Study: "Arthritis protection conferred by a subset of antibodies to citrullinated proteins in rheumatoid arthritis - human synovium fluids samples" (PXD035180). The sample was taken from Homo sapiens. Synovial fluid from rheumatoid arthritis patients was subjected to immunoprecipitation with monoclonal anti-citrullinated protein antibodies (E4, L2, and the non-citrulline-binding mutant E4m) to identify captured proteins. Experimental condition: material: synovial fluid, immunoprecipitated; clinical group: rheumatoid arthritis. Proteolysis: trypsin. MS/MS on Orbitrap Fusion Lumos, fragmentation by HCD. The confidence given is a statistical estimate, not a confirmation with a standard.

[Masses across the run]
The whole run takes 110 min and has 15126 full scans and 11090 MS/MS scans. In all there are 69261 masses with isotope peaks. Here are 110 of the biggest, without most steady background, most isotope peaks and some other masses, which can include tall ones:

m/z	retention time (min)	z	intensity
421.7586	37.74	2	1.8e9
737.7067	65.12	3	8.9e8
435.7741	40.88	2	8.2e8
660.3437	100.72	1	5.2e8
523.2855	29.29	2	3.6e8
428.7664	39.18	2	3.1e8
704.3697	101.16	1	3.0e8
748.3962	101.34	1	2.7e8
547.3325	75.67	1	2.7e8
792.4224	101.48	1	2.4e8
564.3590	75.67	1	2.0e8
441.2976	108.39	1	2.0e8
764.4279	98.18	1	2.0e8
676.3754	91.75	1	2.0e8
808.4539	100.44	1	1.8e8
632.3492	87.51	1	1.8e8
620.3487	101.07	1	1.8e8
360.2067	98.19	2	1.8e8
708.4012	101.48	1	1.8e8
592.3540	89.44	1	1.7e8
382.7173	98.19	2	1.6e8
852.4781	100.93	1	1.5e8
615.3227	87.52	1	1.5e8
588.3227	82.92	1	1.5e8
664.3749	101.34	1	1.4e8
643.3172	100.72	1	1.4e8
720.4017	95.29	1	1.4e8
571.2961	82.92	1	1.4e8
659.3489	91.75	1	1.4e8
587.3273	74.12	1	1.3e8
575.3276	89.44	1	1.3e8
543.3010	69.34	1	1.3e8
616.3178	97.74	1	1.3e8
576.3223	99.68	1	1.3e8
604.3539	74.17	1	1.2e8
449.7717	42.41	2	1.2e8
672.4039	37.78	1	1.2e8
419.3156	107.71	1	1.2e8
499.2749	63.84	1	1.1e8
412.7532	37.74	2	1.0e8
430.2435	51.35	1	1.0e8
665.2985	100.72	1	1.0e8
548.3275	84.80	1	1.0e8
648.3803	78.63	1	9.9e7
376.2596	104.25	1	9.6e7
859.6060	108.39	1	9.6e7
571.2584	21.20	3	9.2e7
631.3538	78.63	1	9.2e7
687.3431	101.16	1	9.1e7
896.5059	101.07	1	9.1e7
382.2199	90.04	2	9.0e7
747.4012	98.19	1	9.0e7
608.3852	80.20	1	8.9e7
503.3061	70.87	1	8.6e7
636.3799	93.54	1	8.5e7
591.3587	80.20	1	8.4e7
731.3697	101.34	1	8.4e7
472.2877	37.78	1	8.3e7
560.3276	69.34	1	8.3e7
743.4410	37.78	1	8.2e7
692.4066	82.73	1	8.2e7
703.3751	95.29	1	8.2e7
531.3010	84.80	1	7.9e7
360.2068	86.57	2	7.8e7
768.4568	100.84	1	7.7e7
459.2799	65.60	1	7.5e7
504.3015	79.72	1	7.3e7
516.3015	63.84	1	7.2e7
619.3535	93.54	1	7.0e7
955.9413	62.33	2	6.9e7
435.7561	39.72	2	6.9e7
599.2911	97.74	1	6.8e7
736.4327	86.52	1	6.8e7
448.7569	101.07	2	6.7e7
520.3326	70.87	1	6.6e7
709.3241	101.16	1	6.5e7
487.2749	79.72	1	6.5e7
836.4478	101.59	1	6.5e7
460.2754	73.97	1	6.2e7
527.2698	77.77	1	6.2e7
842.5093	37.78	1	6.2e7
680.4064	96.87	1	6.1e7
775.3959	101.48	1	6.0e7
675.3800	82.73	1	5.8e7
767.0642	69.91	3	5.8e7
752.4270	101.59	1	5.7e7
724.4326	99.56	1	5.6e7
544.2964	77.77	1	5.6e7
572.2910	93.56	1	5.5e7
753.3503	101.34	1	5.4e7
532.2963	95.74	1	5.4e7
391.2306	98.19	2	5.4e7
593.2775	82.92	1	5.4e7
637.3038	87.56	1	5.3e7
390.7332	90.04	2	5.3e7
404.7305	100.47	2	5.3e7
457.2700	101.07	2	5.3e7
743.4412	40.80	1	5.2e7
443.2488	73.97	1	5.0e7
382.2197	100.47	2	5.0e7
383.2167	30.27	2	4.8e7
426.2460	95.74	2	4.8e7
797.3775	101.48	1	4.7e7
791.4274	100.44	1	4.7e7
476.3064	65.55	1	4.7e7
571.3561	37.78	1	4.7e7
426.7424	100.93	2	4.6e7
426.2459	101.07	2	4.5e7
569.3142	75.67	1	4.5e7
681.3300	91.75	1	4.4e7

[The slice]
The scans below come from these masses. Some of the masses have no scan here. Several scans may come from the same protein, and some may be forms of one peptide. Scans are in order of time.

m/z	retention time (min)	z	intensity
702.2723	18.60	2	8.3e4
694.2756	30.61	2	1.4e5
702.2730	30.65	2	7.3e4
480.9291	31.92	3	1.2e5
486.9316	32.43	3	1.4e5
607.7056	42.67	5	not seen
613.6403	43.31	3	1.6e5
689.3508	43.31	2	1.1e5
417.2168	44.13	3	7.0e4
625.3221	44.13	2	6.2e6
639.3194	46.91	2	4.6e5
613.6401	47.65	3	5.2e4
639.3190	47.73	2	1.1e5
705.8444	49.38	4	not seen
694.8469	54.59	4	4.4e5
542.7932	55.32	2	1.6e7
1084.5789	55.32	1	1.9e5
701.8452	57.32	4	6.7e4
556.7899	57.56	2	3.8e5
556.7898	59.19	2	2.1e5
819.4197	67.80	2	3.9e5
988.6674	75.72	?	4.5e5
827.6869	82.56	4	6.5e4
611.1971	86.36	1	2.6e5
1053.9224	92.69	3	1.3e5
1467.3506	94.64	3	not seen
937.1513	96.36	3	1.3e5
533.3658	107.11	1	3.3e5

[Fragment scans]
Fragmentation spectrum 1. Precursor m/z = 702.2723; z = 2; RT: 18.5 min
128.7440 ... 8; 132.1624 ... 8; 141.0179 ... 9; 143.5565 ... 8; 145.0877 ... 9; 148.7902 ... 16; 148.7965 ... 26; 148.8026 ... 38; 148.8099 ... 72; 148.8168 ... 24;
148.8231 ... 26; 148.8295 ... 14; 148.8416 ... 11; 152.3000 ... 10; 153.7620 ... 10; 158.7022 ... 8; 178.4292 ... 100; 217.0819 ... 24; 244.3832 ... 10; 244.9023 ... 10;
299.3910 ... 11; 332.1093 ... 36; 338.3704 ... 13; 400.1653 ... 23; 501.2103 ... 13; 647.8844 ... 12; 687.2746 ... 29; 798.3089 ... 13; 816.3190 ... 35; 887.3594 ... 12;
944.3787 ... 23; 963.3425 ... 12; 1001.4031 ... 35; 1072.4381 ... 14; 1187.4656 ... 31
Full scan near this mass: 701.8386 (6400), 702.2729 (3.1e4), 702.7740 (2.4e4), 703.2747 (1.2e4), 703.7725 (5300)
Matched peaks: 217.0819 b_2 | 332.1093 b_3 | 400.1653 y_3 | 501.2103 y_4 | 687.2746 y_6 | 798.3089 y_7-H2O | 816.3190 y_7 | 887.3594 y_8 | 944.3787 y_9 | 1001.4031 y_10 | 1072.4381 y_11 | 1187.4656 y_12
Rank 1: SEDAGGAEGETPHM(ox)
Posterior probability: 95%

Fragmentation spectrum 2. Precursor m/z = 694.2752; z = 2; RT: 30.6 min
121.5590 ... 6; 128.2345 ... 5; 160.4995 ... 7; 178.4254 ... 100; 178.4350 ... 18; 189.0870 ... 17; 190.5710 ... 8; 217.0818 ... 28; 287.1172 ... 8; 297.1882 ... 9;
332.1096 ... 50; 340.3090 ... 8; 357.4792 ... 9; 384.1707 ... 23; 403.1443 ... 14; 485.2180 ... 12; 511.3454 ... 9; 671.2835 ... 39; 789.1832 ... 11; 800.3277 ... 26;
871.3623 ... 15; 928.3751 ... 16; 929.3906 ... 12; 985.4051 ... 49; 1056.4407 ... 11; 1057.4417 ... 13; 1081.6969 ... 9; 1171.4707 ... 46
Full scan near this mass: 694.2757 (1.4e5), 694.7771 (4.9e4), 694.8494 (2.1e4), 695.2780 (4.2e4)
Compared with scan 1, the neutral mass is about 15.99 Da lighter. Shared peaks include that scan's b_2 and b_3. Moved by the same mass: scan 1's y_3 to 384.1707, y_4 to 485.2180, y_6 to 671.2835, y_7 to 800.3277, y_8 to 871.3623.
Matched peaks: 189.0870 a_2 | 217.0818 b_2 | 287.1172 y_2 | 332.1096 b_3 | 384.1707 y_3 | 403.1443 b_4 | 485.2180 y_4 | 671.2835 y_6 | 800.3277 y_7 | 871.3623 y_8 | 928.3751 y_9 | 985.4051 y_10 | 1056.4407 y_11 | 1057.4417 y_11 isotope | 1171.4707 y_12
Rank 1: SEDAGGAEGETPHM
Posterior probability: 99%

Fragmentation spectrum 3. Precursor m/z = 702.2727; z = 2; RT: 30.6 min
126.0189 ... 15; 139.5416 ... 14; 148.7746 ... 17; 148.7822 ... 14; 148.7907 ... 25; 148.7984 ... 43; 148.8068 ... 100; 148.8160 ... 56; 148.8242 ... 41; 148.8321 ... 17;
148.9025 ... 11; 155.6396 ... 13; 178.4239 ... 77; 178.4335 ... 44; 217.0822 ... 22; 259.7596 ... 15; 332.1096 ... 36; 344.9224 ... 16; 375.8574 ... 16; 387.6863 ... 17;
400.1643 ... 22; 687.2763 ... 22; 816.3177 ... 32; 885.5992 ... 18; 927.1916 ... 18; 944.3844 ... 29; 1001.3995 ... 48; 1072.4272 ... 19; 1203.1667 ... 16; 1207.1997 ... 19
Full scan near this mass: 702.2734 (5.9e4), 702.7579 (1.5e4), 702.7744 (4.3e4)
Same precursor as scan 1, but 12 min later. Shared peaks include that scan's b_2, b_3, y_3, y_6, y_7, y_9, y_10 and y_11.
Matched peaks: 217.0822 b_2 | 332.1096 b_3 | 400.1643 y_3 | 687.2763 y_6 | 816.3177 y_7 | 944.3844 y_9 | 1001.3995 y_10 | 1072.4272 y_11
Rank 1: SEDAGGAEGETPHM(ox)
Posterior probability: 80%
Other contenders: SEDAGGAEGETPH(ox)M (10%); SEDAGGAEGETP(ox)HM (5%)

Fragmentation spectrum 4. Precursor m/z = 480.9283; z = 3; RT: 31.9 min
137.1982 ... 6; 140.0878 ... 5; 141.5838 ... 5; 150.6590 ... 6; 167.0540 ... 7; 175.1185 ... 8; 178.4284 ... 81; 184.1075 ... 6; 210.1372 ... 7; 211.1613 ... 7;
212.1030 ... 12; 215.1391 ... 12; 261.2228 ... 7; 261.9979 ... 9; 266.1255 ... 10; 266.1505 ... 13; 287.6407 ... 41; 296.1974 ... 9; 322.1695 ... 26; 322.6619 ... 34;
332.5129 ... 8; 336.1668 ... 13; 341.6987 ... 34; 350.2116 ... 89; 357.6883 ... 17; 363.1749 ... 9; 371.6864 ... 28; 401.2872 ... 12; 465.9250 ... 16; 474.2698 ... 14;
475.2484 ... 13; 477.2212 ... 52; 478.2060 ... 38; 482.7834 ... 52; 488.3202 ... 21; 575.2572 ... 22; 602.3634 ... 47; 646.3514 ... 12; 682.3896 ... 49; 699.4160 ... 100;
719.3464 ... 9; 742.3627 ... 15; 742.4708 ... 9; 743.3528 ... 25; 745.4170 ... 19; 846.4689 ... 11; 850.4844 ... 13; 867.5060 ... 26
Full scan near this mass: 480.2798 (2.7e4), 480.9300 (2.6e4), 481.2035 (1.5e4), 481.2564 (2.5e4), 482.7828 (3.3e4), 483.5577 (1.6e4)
Matched peaks: 175.1185 y_1 | 184.1075 a_2 | 212.1030 b_2 | 266.1255 internal-HQ | 266.1505 internal-PPA | 287.6407 b_5++ | 336.1668 b_6++ | 341.6987 y_6-NH3++ | 350.2116 y_6++ | 363.1749 b_7-NH3++ | 371.6864 b_7++ | 401.2872 y_3 | 474.2698 y_9-NH3++ | 475.2484 p-NH3+++ | 477.2212 b_4 | 482.7834 y_9++ | 488.3202 y_4 | 602.3634 y_5 | 682.3896 y_6-NH3 | 699.4160 y_6 | 742.3627 b_7 | 850.4844 y_8-NH3 | 867.5060 y_8
Rank 1: QT(-h2o)HQPPAPNSLIR
Posterior probability: 85%

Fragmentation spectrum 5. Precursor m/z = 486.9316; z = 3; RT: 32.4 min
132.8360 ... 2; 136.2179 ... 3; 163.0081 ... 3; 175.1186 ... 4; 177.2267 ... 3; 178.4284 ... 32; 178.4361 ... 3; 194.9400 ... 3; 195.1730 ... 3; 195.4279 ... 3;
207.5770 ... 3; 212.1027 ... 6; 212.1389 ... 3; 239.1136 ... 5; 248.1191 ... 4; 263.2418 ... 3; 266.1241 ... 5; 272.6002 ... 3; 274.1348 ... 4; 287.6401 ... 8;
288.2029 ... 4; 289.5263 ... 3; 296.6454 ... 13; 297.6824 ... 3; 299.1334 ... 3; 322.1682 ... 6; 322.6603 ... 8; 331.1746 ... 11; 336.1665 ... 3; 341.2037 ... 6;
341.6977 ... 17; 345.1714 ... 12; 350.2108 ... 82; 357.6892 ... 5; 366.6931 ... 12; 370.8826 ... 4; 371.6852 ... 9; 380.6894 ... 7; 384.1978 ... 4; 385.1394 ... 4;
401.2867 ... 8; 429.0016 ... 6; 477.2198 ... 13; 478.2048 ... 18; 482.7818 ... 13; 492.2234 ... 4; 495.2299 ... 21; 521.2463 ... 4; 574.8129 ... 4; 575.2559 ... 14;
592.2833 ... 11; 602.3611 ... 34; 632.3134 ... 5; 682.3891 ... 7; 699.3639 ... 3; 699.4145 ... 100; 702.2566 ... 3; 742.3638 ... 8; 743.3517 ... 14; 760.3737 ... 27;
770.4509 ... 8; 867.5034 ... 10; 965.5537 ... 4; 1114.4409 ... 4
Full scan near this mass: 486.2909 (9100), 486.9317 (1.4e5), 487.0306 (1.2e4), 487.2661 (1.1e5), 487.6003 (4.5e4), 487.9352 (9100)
Relative to scan 4, the neutral mass is about 18.01 Da heavier. Recurring here: scan 4's y_1, y_3, y_5, y_6, y_6++, y_8 and y_9++. Moved by the same mass, divided by the ion's charge: scan 4's b_4 to 495.2299, b_5++ to 296.6454, b_6++ to 345.1714, b_7 to 760.3737, b_7++ to 380.6894.
Matched peaks: 175.1186 y_1 | 212.1027 b_2-H2O | 239.1136 b_4-H2O++ | 248.1191 b_4++ | 266.1241 internal-HQ | 287.6401 b_5-H2O++ | 288.2029 y_2 | 296.6454 b_5++ | 299.1334 internal-PNS | 336.1665 b_6-H2O++ | 341.2037 y_6-H2O++ | 341.6977 y_6-NH3++ | 345.1714 b_6++ | 350.2108 y_6++ | 371.6852 b_7-H2O++ | 380.6894 b_7++ | 401.2867 y_3 | 477.2198 b_4-H2O | 478.2048 b_4-NH3 | 482.7818 y_9++ | 495.2299 b_4 | 575.2559 b_5-NH3 | 592.2833 b_5 | 602.3611 y_5 | 682.3891 y_6-NH3 | 699.4145 y_6 | 742.3638 b_7-H2O | 743.3517 b_7-NH3 | 760.3737 b_7 | 770.4509 y_7 | 867.5034 y_8
Rank 1: QTHQPPAPNSLIR
Posterior probability: 99%

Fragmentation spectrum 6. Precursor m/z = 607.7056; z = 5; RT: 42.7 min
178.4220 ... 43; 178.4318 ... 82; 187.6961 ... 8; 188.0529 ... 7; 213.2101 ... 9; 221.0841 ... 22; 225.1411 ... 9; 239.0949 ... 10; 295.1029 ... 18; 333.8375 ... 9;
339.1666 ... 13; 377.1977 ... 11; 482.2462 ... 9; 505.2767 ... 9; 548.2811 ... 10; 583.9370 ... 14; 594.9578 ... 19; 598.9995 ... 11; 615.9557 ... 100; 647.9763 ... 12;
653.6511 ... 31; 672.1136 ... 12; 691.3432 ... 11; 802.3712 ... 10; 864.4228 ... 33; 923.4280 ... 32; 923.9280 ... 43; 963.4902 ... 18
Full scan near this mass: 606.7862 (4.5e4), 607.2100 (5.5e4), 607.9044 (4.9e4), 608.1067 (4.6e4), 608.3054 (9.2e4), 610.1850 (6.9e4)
Matched peaks: 482.2462 b_10++ | 505.2767 y_4 | 548.2811 b_6 | 615.9557 y_16+++ | 653.6511 y_17+++ | 691.3432 y_18+++ | 864.4228 b_9 | 923.4280 y_16++ | 923.9280 y_16++ isotope | 963.4902 b_10
Rank 1: GGKYAATSQVLLPSKDVM(ox)QGTDEHVVC(cam)K
Posterior probability: 60%

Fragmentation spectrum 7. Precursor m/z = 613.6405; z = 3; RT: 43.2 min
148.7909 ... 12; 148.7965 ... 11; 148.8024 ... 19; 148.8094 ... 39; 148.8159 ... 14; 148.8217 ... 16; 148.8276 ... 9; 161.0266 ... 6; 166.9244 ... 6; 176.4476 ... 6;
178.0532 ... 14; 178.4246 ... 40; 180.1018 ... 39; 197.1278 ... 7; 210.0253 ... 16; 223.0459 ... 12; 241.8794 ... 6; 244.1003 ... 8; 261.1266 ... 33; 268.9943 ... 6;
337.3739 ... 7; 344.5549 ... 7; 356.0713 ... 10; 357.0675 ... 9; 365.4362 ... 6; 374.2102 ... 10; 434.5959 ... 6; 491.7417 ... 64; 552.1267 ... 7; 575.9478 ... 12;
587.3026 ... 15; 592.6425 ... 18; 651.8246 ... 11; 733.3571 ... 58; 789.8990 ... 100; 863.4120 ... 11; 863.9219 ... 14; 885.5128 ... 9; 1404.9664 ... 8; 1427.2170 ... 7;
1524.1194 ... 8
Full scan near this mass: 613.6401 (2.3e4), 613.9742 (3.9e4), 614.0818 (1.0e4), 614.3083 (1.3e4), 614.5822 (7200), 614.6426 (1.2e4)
Matched peaks: 197.1278 b_2-CH4SO | 261.1266 b_2 | 374.2102 b_3 | 575.9478 y_15+++ | 587.3026 y_11++ | 651.8246 y_12++ | 733.3571 y_13++ | 789.8990 y_14++ | 863.4120 y_15++
Rank 1: LM(ox)IYEVSN(deam)RPSGVSNR
Posterior probability: 55%
Other contenders: LM(ox)IYEVSNRPSGVSN(deam)R (25%)

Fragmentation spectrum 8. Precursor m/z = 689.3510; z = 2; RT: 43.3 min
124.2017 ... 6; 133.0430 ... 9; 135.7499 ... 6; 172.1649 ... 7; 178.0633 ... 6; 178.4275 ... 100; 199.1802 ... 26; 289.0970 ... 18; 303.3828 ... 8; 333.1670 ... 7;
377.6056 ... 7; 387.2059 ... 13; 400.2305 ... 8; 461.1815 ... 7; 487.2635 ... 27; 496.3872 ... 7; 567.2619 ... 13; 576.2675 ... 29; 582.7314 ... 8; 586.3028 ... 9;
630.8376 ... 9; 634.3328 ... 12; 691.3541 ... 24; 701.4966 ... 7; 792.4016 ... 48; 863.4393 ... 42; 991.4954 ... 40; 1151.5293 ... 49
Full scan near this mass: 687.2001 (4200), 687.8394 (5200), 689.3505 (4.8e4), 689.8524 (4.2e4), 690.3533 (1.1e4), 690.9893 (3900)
Matched peaks: 133.0430 imm(C(cam)) | 199.1802 a_2 | 289.0970 internal-C(cam)Q | 387.2059 b_3 | 400.2305 y_3 | 461.1815 internal-C(cam)QAT | 487.2635 y_4 | 567.2619 y_10-H2O++ | 576.2675 y_10++ | 586.3028 b_5 | 634.3328 y_5 | 691.3541 y_6 | 792.4016 y_7 | 863.4393 y_8 | 991.4954 y_9 | 1151.5293 y_10
Rank 1: LIC(cam)QATGFSPRQ
Posterior probability: 99%

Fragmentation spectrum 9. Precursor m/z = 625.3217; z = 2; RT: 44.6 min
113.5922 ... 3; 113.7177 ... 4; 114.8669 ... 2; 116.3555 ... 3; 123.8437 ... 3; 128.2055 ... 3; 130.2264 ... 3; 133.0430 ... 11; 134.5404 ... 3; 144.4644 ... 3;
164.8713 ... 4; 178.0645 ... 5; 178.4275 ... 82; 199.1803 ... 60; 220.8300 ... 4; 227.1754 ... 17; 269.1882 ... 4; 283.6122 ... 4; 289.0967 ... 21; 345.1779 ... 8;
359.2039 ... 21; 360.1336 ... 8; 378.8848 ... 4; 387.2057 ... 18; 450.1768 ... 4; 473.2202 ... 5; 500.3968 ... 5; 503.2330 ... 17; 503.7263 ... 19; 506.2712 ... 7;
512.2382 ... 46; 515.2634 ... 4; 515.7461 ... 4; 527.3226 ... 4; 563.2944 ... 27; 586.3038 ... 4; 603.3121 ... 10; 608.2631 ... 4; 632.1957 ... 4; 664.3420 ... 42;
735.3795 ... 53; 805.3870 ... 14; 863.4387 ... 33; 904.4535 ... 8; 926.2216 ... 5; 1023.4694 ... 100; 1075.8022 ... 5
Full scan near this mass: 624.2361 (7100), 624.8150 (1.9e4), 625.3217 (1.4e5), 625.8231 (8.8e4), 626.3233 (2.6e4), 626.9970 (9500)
Against scan 8, the neutral mass is about 128.06 Da lighter. The peaks in common include scan 8's b_3 and b_5. Moved by the same mass: scan 8's y_4 to 359.2039 (y_3 here), y_5 to 506.2712 (y_4 here), y_6 to 563.2944 (y_5 here), y_7 to 664.3420 (y_6 here), y_8 to 735.3795 (y_7 here).
Matched peaks: 133.0430 imm(C(cam)) | 199.1803 a_2 | 227.1754 b_2 | 289.0967 internal-C(cam)Q | 359.2039 y_3 | 360.1336 internal-C(cam)QA | 387.2057 b_3 | 473.2202 internal-IC(cam)QA | 503.2330 y_9-H2O++ | 503.7263 y_9-NH3++ | 506.2712 y_4 | 512.2382 y_9++ | 515.2634 b_4 | 563.2944 y_5 | 586.3038 b_5 | 664.3420 y_6 | 735.3795 y_7 | 863.4387 y_8 | 1023.4694 y_9
Rank 1: LIC(cam)QATGFSPR
Posterior probability: 99%

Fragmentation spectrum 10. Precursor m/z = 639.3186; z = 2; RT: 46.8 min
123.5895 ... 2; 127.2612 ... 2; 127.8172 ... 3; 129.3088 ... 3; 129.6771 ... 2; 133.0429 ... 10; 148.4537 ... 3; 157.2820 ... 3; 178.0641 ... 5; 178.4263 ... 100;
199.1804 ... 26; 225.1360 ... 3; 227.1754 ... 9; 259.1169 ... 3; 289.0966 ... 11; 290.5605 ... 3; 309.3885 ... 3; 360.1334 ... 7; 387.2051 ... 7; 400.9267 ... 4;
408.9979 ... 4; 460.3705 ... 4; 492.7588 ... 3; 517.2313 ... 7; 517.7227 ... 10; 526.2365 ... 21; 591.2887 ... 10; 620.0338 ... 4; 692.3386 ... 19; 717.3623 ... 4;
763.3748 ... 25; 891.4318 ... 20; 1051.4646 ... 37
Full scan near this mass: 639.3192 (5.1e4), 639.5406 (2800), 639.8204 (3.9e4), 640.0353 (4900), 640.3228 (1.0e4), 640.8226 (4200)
Relative to scan 9, the neutral mass is about 27.99 Da heavier. Shared peaks include scan 9's b_2 and b_3. Moved by the same mass, divided by the ion's charge: that scan's y_5 to 591.2887, y_6 to 692.3386, y_7 to 763.3748, y_9 to 1051.4646, y_9++ to 526.2365.
Matched peaks: 133.0429 imm(C(cam)) | 199.1804 a_2 | 227.1754 b_2 | 289.0966 internal-C(cam)Q | 360.1334 internal-C(cam)QA | 387.2051 b_3 | 517.7227 y_9-NH3++ | 526.2365 y_9++ | 591.2887 y_5 | 692.3386 y_6 | 763.3748 y_7 | 891.4318 b_8 | 1051.4646 y_9
Rank 1: LIC(cam)QATGFS(fo)PR
Posterior probability: 80%

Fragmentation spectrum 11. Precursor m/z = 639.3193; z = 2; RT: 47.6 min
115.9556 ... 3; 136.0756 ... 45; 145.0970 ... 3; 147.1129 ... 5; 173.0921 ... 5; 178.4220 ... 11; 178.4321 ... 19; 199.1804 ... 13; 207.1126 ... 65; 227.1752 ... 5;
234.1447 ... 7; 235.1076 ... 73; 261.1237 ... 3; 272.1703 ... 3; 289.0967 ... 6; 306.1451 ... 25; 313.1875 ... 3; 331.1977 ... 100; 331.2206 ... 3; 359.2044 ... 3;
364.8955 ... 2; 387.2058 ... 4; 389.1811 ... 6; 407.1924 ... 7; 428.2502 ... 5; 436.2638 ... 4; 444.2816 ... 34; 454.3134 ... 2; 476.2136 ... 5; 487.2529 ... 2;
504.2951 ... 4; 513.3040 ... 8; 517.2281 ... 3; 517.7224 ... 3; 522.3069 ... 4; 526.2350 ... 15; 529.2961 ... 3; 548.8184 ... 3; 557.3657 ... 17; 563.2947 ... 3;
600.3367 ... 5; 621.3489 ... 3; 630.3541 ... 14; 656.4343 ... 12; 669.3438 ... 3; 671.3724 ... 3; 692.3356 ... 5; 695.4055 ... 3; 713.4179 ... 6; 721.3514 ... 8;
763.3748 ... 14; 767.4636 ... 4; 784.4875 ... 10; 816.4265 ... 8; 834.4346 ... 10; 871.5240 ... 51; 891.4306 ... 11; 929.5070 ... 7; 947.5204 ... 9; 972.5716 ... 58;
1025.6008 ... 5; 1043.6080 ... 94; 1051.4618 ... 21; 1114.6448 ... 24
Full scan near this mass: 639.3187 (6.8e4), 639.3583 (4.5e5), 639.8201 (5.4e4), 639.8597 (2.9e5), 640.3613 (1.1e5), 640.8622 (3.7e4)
Matched peaks: 199.1804 a_2 | 227.1752 b_2 | 272.1703 y_2 | 359.2044 y_3 | 387.2058 b_3 | 517.2281 y_9-H2O++ | 517.7224 y_9-NH3++ | 526.2350 y_9++ | 563.2947 y_5 | 692.3356 y_6 | 763.3748 y_7 | 891.4306 y_8 | 1051.4618 y_9
Rank 1: LIC(cam)QAT(fo)GFSPR
Posterior probability: 40%

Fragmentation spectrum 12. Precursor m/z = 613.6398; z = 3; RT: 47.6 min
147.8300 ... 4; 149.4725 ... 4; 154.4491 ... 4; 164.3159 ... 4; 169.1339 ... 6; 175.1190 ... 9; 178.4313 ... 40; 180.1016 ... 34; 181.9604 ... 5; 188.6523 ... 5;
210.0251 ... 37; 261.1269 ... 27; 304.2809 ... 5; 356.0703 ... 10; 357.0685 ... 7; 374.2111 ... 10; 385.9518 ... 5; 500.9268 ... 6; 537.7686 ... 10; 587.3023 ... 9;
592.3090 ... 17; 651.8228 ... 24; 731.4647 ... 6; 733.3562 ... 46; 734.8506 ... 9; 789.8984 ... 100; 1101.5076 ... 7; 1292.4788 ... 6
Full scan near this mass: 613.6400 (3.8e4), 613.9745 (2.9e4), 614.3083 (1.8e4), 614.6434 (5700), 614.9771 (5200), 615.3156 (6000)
Matched peaks: 175.1190 y_1 | 261.1269 b_2 | 374.2111 b_3 | 537.7686 y_10++ | 587.3023 y_11++ | 592.3090 p-CH4SO+++ | 651.8228 y_12++ | 733.3562 y_13++ | 789.8984 y_14++
Rank 1: LM(ox)IYEVSN(deam)RPSGVSNR
Posterior probability: 45%
Other contenders: LM(ox)IYEVSNRPSGVSN(deam)R (40%)

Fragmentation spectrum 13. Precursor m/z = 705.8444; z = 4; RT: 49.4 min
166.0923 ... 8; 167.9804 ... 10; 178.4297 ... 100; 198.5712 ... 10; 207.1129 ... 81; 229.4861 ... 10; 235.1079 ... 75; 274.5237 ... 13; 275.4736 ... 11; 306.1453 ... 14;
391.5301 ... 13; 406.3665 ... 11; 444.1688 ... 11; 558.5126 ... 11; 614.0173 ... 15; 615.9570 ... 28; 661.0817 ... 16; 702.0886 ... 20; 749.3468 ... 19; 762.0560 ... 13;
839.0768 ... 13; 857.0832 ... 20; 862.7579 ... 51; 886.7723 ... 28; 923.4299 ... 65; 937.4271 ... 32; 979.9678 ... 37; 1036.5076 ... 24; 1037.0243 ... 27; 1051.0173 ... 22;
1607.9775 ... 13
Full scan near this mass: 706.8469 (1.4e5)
Matched peaks: 207.1129 a_2 | 235.1079 b_2 | 306.1453 b_3 | 615.9570 y_16+++ | 749.3468 b_7 | 839.0768 y_22+++ | 862.7579 y_23+++ | 923.4299 y_16++ | 979.9678 y_17++ | 1036.5076 y_18++
Rank 1: YAATS(fo)QVLLPSKDVM(ox)QGTDEHVVC(cam)K
Posterior probability: 25%
Other contenders: YAAT(fo)SQVLLPSKDVM(ox)QGTDEHVVC(cam)K (15%)

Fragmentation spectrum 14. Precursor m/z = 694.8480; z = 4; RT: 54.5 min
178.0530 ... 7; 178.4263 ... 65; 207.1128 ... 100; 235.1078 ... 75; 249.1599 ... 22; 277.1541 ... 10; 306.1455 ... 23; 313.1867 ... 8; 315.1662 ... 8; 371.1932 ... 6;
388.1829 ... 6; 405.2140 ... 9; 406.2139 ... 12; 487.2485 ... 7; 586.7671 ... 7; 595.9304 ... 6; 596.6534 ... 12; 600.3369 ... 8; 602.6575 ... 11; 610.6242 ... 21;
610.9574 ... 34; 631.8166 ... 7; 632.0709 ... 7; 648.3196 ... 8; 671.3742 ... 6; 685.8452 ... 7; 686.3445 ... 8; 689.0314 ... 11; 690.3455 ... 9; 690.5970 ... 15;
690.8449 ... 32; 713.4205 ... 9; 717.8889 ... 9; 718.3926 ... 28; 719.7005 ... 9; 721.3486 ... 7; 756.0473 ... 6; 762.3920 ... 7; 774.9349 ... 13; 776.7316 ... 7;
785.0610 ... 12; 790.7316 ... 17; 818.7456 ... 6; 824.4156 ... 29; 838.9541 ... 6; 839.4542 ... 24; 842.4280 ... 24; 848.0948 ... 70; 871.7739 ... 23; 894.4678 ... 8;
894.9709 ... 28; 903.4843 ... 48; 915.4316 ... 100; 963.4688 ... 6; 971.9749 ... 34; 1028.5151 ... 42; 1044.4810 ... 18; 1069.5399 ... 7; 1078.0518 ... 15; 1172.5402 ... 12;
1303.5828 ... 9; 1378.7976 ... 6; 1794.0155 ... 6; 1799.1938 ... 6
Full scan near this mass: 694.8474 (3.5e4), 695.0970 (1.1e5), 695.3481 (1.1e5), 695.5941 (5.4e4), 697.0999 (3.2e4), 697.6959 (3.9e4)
Matched peaks: 207.1128 a_2 | 235.1078 b_2 | 306.1455 b_3 | 313.1867 internal-PSK | 315.1662 internal-SQV | 388.1829 internal-ATSQ | 406.2139 y_3 | 586.7671 y_10++ | 610.6242 y_16+++ | 610.9574 y_16+++ isotope | 648.3196 y_17+++ | 690.3455 p-H2O++++ | 690.5970 p-NH3++++ | 690.8449 p-NH3++++ isotope | 721.3486 b_7 | 790.7316 y_21+++ | 824.4156 y_22+++ | 848.0948 y_23+++ | 871.7739 y_24+++ | 915.4316 y_16++ | 963.4688 y_17-NH3++ | 971.9749 y_17++ | 1028.5151 y_18++ | 1044.4810 y_9 | 1069.5399 y_19-NH3++ | 1078.0518 y_19++ | 1172.5402 y_10 | 1303.5828 y_11
Rank 1: YAATSQVLLPSKDVMQGTDEHVVC(cam)K
Posterior probability: 99%

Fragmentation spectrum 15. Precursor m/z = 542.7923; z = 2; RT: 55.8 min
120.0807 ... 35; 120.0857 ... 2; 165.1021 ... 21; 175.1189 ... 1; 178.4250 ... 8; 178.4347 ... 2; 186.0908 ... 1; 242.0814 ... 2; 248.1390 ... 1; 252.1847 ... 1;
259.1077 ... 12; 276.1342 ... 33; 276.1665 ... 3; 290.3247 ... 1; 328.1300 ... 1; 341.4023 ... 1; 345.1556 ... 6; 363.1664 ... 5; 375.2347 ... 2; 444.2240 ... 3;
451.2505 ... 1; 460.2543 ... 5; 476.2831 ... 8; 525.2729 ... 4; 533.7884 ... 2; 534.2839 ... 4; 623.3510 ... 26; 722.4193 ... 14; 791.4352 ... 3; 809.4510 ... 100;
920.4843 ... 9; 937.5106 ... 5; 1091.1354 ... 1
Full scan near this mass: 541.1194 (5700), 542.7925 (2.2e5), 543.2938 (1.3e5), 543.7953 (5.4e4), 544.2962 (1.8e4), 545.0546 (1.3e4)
Matched peaks: 120.0807 imm(F) | 175.1189 y_1 | 248.1390 a_2 | 259.1077 b_2-NH3 | 276.1342 b_2 | 276.1665 y_2 | 345.1556 b_3-H2O | 363.1664 b_3 | 375.2347 y_3 | 444.2240 b_4-H2O | 460.2543 y_8-H2O++ | 476.2831 y_4 | 533.7884 p-H2O++ | 534.2839 p-NH3++ | 623.3510 y_5 | 722.4193 y_6 | 791.4352 y_7-H2O | 809.4510 y_7 | 920.4843 y_8-NH3 | 937.5106 y_8
Rank 1: FQSVFTVTR
Posterior probability: 99%

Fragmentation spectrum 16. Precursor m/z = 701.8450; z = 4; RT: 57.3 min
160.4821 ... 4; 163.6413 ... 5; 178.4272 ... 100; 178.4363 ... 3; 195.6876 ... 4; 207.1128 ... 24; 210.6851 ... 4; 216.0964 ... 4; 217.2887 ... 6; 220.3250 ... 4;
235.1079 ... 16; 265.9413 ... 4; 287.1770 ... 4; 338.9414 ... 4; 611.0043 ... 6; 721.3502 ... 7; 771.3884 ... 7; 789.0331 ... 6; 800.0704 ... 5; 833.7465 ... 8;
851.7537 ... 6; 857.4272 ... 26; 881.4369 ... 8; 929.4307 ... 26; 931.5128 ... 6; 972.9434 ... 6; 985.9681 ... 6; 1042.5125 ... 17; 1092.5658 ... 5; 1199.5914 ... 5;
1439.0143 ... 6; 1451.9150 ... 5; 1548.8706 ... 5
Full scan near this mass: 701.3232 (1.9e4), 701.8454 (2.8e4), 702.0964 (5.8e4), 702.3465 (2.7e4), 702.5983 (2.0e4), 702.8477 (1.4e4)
Matched peaks: 207.1128 a_2 | 216.0964 internal-SQ | 235.1079 b_2 | 721.3502 b_7 | 771.3884 y_6 | 800.0704 y_21+++ | 833.7465 y_22+++ | 857.4272 y_23+++ | 929.4307 y_16++ | 985.9681 y_17++ | 1042.5125 y_18++ | 1199.5914 y_21++
Rank 1: YAATSQVLLPS(fo)KDVMQGTDEHVVC(cam)K
Posterior probability: 20%
Other contenders: YAATSQVLLPSKDVMQGT(fo)DEHVVC(cam)K (10%)

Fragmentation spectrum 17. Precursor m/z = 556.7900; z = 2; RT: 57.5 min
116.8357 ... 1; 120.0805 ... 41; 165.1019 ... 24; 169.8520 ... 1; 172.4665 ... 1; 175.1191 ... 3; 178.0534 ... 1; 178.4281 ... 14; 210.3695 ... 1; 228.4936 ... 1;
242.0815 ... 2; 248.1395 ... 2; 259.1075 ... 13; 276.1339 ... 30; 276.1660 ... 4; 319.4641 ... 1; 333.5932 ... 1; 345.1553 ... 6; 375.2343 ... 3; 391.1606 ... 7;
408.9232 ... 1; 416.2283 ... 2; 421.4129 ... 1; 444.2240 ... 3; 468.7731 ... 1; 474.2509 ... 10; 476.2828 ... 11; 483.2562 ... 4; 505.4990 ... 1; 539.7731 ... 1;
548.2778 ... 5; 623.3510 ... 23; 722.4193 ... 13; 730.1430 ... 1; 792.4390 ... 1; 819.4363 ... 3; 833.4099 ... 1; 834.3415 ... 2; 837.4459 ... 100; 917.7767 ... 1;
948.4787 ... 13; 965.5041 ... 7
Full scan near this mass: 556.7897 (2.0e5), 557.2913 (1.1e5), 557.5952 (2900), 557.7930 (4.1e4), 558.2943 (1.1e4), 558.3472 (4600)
Against scan 15, this peptide measures about 28.00 Da heavier. The peaks in common include that scan's b_2, y_1, y_2, y_3, y_4, y_5 and y_6. Shifted by that mass: that scan's b_3 to 391.1606, y_7 to 837.4459, y_8 to 965.5041.
Matched peaks: 120.0805 imm(F) | 175.1191 y_1 | 248.1395 a_2 | 259.1075 b_2-NH3 | 276.1339 b_2 | 276.1660 y_2 | 375.2343 y_3 | 391.1606 b_3 | 474.2509 y_8-H2O++ | 476.2828 y_4 | 483.2562 y_8++ | 548.2778 p-NH3++ | 623.3510 y_5 | 722.4193 y_6 | 819.4363 y_7-H2O | 837.4459 y_7 | 948.4787 y_8-NH3 | 965.5041 y_8
Rank 1: FQS(fo)VFTVTR
Posterior probability: 90%

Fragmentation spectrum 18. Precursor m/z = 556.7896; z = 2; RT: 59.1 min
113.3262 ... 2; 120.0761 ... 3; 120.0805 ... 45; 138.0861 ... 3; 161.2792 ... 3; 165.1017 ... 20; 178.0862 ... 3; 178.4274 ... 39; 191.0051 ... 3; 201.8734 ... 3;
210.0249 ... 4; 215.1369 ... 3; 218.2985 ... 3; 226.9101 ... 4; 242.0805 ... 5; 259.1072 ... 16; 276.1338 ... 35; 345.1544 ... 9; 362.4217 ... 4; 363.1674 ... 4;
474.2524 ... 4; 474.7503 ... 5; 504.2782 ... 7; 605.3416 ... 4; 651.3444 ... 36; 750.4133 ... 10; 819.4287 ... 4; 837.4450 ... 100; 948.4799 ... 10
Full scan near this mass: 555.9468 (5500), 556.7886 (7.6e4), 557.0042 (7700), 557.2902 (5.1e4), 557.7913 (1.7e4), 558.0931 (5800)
Matched peaks: 120.0805 imm(F) | 259.1072 b_2-NH3 | 276.1338 b_2 | 345.1544 b_3-H2O | 363.1674 b_3 | 474.2524 y_8-H2O++ | 474.7503 y_8-H2O++ isotope | 504.2782 y_4 | 651.3444 y_5 | 750.4133 y_6 | 819.4287 y_7-H2O | 837.4450 y_7 | 948.4799 y_8-NH3
Rank 1: FQSVFT(fo)VTR
Posterior probability: 45%
Other contenders: FQSVFTVT(fo)R (45%)

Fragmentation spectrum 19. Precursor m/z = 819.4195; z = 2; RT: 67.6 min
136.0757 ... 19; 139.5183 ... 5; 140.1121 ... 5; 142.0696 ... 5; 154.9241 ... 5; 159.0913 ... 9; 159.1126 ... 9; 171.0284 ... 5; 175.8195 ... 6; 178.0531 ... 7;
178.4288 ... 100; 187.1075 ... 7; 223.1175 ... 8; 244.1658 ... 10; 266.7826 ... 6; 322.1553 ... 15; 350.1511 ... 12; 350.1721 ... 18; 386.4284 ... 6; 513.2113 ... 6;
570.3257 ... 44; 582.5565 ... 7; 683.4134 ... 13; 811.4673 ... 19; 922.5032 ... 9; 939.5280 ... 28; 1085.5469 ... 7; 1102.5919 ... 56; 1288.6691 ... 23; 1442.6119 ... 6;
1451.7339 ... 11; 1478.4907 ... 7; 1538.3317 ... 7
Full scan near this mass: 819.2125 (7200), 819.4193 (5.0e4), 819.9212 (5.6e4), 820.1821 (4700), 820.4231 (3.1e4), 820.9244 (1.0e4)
Matched peaks: 136.0757 imm(Y) | 159.0913 imm(W) | 159.1126 internal-VS-CO | 187.1075 internal-VS | 244.1658 y_2 | 322.1553 internal-WY-CO | 350.1511 internal-WY | 350.1721 b_3 | 570.3257 y_6 | 683.4134 y_7 | 811.4673 y_8 | 922.5032 y_9-NH3 | 939.5280 y_9 | 1102.5919 y_10 | 1288.6691 y_11
Rank 1: YVSWYQQLPGTAPK
Posterior probability: 99%

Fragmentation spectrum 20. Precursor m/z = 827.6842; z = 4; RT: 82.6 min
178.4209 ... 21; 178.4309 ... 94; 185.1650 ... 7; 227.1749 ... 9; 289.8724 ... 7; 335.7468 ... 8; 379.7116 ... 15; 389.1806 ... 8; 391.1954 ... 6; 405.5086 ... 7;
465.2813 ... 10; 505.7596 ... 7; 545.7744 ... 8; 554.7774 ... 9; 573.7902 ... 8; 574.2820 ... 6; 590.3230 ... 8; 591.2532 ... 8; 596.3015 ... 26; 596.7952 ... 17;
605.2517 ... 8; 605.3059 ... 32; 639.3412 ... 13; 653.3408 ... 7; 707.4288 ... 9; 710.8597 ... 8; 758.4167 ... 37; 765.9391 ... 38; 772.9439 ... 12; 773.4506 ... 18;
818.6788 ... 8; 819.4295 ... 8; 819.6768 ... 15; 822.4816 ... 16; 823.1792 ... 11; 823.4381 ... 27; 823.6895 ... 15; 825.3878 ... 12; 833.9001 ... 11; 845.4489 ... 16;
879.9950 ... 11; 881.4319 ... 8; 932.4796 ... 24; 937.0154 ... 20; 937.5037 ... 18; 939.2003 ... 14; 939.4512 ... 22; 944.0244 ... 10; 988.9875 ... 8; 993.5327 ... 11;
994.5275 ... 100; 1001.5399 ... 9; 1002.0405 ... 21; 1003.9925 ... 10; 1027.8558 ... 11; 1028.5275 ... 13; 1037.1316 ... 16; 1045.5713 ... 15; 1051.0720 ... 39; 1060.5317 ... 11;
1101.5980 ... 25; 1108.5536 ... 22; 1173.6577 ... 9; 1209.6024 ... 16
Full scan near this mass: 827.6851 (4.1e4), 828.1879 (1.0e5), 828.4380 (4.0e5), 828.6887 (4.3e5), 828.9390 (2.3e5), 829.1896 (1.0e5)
Matched peaks: 227.1749 b_2 | 379.7116 y_7++ | 465.2813 b_4 | 545.7744 b_10-H2O++ | 554.7774 b_10++ | 590.3230 y_5 | 596.3015 b_11-H2O++ | 596.7952 b_11-NH3++ | 605.3059 b_11++ | 653.3408 b_12-NH3++ | 758.4167 y_7 | 823.1792 p-H2O++++ | 823.4381 b_7 | 845.4489 y_8 | 881.4319 b_16++ | 932.4796 y_9 | 937.5037 b_8 | 993.5327 y_18++ | 1027.8558 y_28+++ | 1028.5275 y_10-NH3 | 1045.5713 y_10 | 1108.5536 b_10 | 1173.6577 y_11 | 1209.6024 b_11
Rank 1: IITHPNFNGNTLD(-h2o)NDIM(ox)LIKLSSPATLNSR
Posterior probability: 40%
Other contenders: IITHPNFNGNTLDND(-h2o)IM(ox)LIKLSSPATLNSR (40%)

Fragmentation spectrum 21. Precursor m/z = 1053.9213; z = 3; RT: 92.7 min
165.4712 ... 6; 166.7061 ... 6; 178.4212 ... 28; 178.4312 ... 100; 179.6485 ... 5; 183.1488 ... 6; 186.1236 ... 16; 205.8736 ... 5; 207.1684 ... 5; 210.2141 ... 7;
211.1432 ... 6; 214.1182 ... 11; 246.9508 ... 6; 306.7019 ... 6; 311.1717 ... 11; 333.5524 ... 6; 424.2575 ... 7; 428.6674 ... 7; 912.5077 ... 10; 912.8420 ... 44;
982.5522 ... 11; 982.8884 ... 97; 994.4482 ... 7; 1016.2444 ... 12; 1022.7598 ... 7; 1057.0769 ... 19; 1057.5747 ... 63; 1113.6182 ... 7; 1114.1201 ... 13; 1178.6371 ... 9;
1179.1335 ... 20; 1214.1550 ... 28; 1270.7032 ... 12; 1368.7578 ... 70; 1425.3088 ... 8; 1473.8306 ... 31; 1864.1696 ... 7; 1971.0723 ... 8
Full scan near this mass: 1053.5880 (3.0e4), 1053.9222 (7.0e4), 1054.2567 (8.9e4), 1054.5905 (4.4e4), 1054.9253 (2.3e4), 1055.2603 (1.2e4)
Matched peaks: 186.1236 a_2 | 214.1182 b_2 | 311.1717 b_3 | 424.2575 b_4 | 982.8884 y_27+++ | 1057.5747 y_19++ | 1114.1201 y_20++ | 1178.6371 y_21++ | 1179.1335 y_21++ isotope | 1214.1550 y_22++ | 1270.7032 y_23++ | 1368.7578 y_25++ | 1425.3088 y_26++ | 1473.8306 y_27++
Rank 1: NVPLPVIAELPPKVSVFVPPRDGFFGN(deam)PR
Posterior probability: 25%

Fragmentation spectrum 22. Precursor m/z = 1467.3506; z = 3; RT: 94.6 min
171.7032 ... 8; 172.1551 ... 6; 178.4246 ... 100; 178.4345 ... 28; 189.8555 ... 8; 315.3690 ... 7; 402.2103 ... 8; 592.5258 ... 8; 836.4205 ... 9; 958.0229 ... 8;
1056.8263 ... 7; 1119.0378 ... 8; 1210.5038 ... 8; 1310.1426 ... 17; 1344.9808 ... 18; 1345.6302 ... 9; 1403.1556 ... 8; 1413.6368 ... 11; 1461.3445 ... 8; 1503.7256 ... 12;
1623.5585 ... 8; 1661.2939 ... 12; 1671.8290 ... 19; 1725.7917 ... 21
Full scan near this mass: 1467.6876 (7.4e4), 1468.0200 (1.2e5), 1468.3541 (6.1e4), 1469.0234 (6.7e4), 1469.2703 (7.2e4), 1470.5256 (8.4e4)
Matched peaks: 836.4205 y_15++ | 1310.1426 y_23++ | 1413.6368 b_25++ | 1461.3445 p-H2O+++ | 1503.7256 y_27++ | 1671.8290 y_15 | 1725.7917 y_30++
Rank 1: GFYPSDIAVEWESN(deam)GQPENNYKTTPPVLDSDGSFFLYSK
Posterior probability: 40%
Other contenders: GFYPSDIAVEWESNGQPENNYKTTPPVLDSDGSFFLYSK via the M+1 peak (15%)

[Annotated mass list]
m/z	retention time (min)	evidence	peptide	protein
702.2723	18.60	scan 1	SEDAGGAEGETPHM(ox)	PRG4
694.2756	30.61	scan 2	SEDAGGAEGETPHM	PRG4
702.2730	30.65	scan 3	SEDAGGAEGETPHM(ox) (site uncertain)	PRG4
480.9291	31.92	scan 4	QT(-h2o)HQPPAPNSLIR	C1QC
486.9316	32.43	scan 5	QTHQPPAPNSLIR	C1QC
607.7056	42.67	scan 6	GGKYAATSQVLLPSKDVM(ox)QGTDEHVVC(cam)K (uncertain)	IGHM, if the peptide is right
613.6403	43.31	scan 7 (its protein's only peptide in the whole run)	LM(ox)IYEVSN(deam)RPSGVSNR (uncertain)	IGLV2-14, if the peptide is right (rests on one peptide)
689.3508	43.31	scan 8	LIC(cam)QATGFSPRQ	IGHM (or a close relative)
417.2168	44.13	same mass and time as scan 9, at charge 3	LIC(cam)QATGFSPR	IGHM (or a close relative)
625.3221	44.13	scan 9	LIC(cam)QATGFSPR	IGHM (or a close relative)
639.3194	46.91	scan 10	LIC(cam)QATGFS(fo)PR (uncertain)	IGHM (or a close relative), if the peptide is right
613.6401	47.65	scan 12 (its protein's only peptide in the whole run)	LM(ox)IYEVSN(deam)RPSGVSNR (site uncertain)	IGLV2-14 (rests on one peptide)
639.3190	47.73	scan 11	LIC(cam)QAT(fo)GFSPR (only a guess)	IGHM (or a close relative), if the peptide is right
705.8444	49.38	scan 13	YAATS(fo)QVLLPSKDVM(ox)QGTDEHVVC(cam)K (only a guess)	IGHM, if the peptide is right
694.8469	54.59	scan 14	YAATSQVLLPSKDVMQGTDEHVVC(cam)K	IGHM
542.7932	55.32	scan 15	FQSVFTVTR	C1QC
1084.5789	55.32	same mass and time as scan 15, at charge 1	FQSVFTVTR	C1QC
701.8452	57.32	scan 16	YAATSQVLLPS(fo)KDVMQGTDEHVVC(cam)K (only a guess)	IGHM, if the peptide is right
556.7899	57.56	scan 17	FQS(fo)VFTVTR	C1QC
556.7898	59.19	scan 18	FQSVFT(fo)VTR (site uncertain)	C1QC
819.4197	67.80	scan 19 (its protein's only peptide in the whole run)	YVSWYQQLPGTAPK	IGLV1-51 (rests on one peptide)
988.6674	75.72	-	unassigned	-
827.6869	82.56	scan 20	IITHPNFNGNTLD(-h2o)NDIM(ox)LIKLSSPATLNSR (site uncertain)	Trypsin (P00761) of Sus scrofa, a contaminant
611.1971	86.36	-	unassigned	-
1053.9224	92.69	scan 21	NVPLPVIAELPPKVSVFVPPRDGFFGN(deam)PR (only a guess)	IGHM (or a close relative), if the peptide is right
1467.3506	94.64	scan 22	GFYPSDIAVEWESN(deam)GQPENNYKTTPPVLDSDGSFFLYSK (only a guess)	Immunoglobulin gamma-1 heavy chain (P0DOX5) (or a close relative), if the peptide is right
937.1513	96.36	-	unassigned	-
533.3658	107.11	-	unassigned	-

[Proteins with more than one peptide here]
- Scans 4, 5, 15, 17 and 18: 2 peptides of Complement C1q subcomponent subunit C (C1QC, P02747). These scans cover residues 118-139 of its 245 residues.
- Scans 8, 9 and 14: 3 peptides of Immunoglobulin heavy constant mu (IGHM, P01871). These scans cover residues 65-89 and 132-143 of its 474 residues. 2 of the peptides could also come from a close relative. Scans 6, 10, 11, 13, 16 and 21 may belong here too.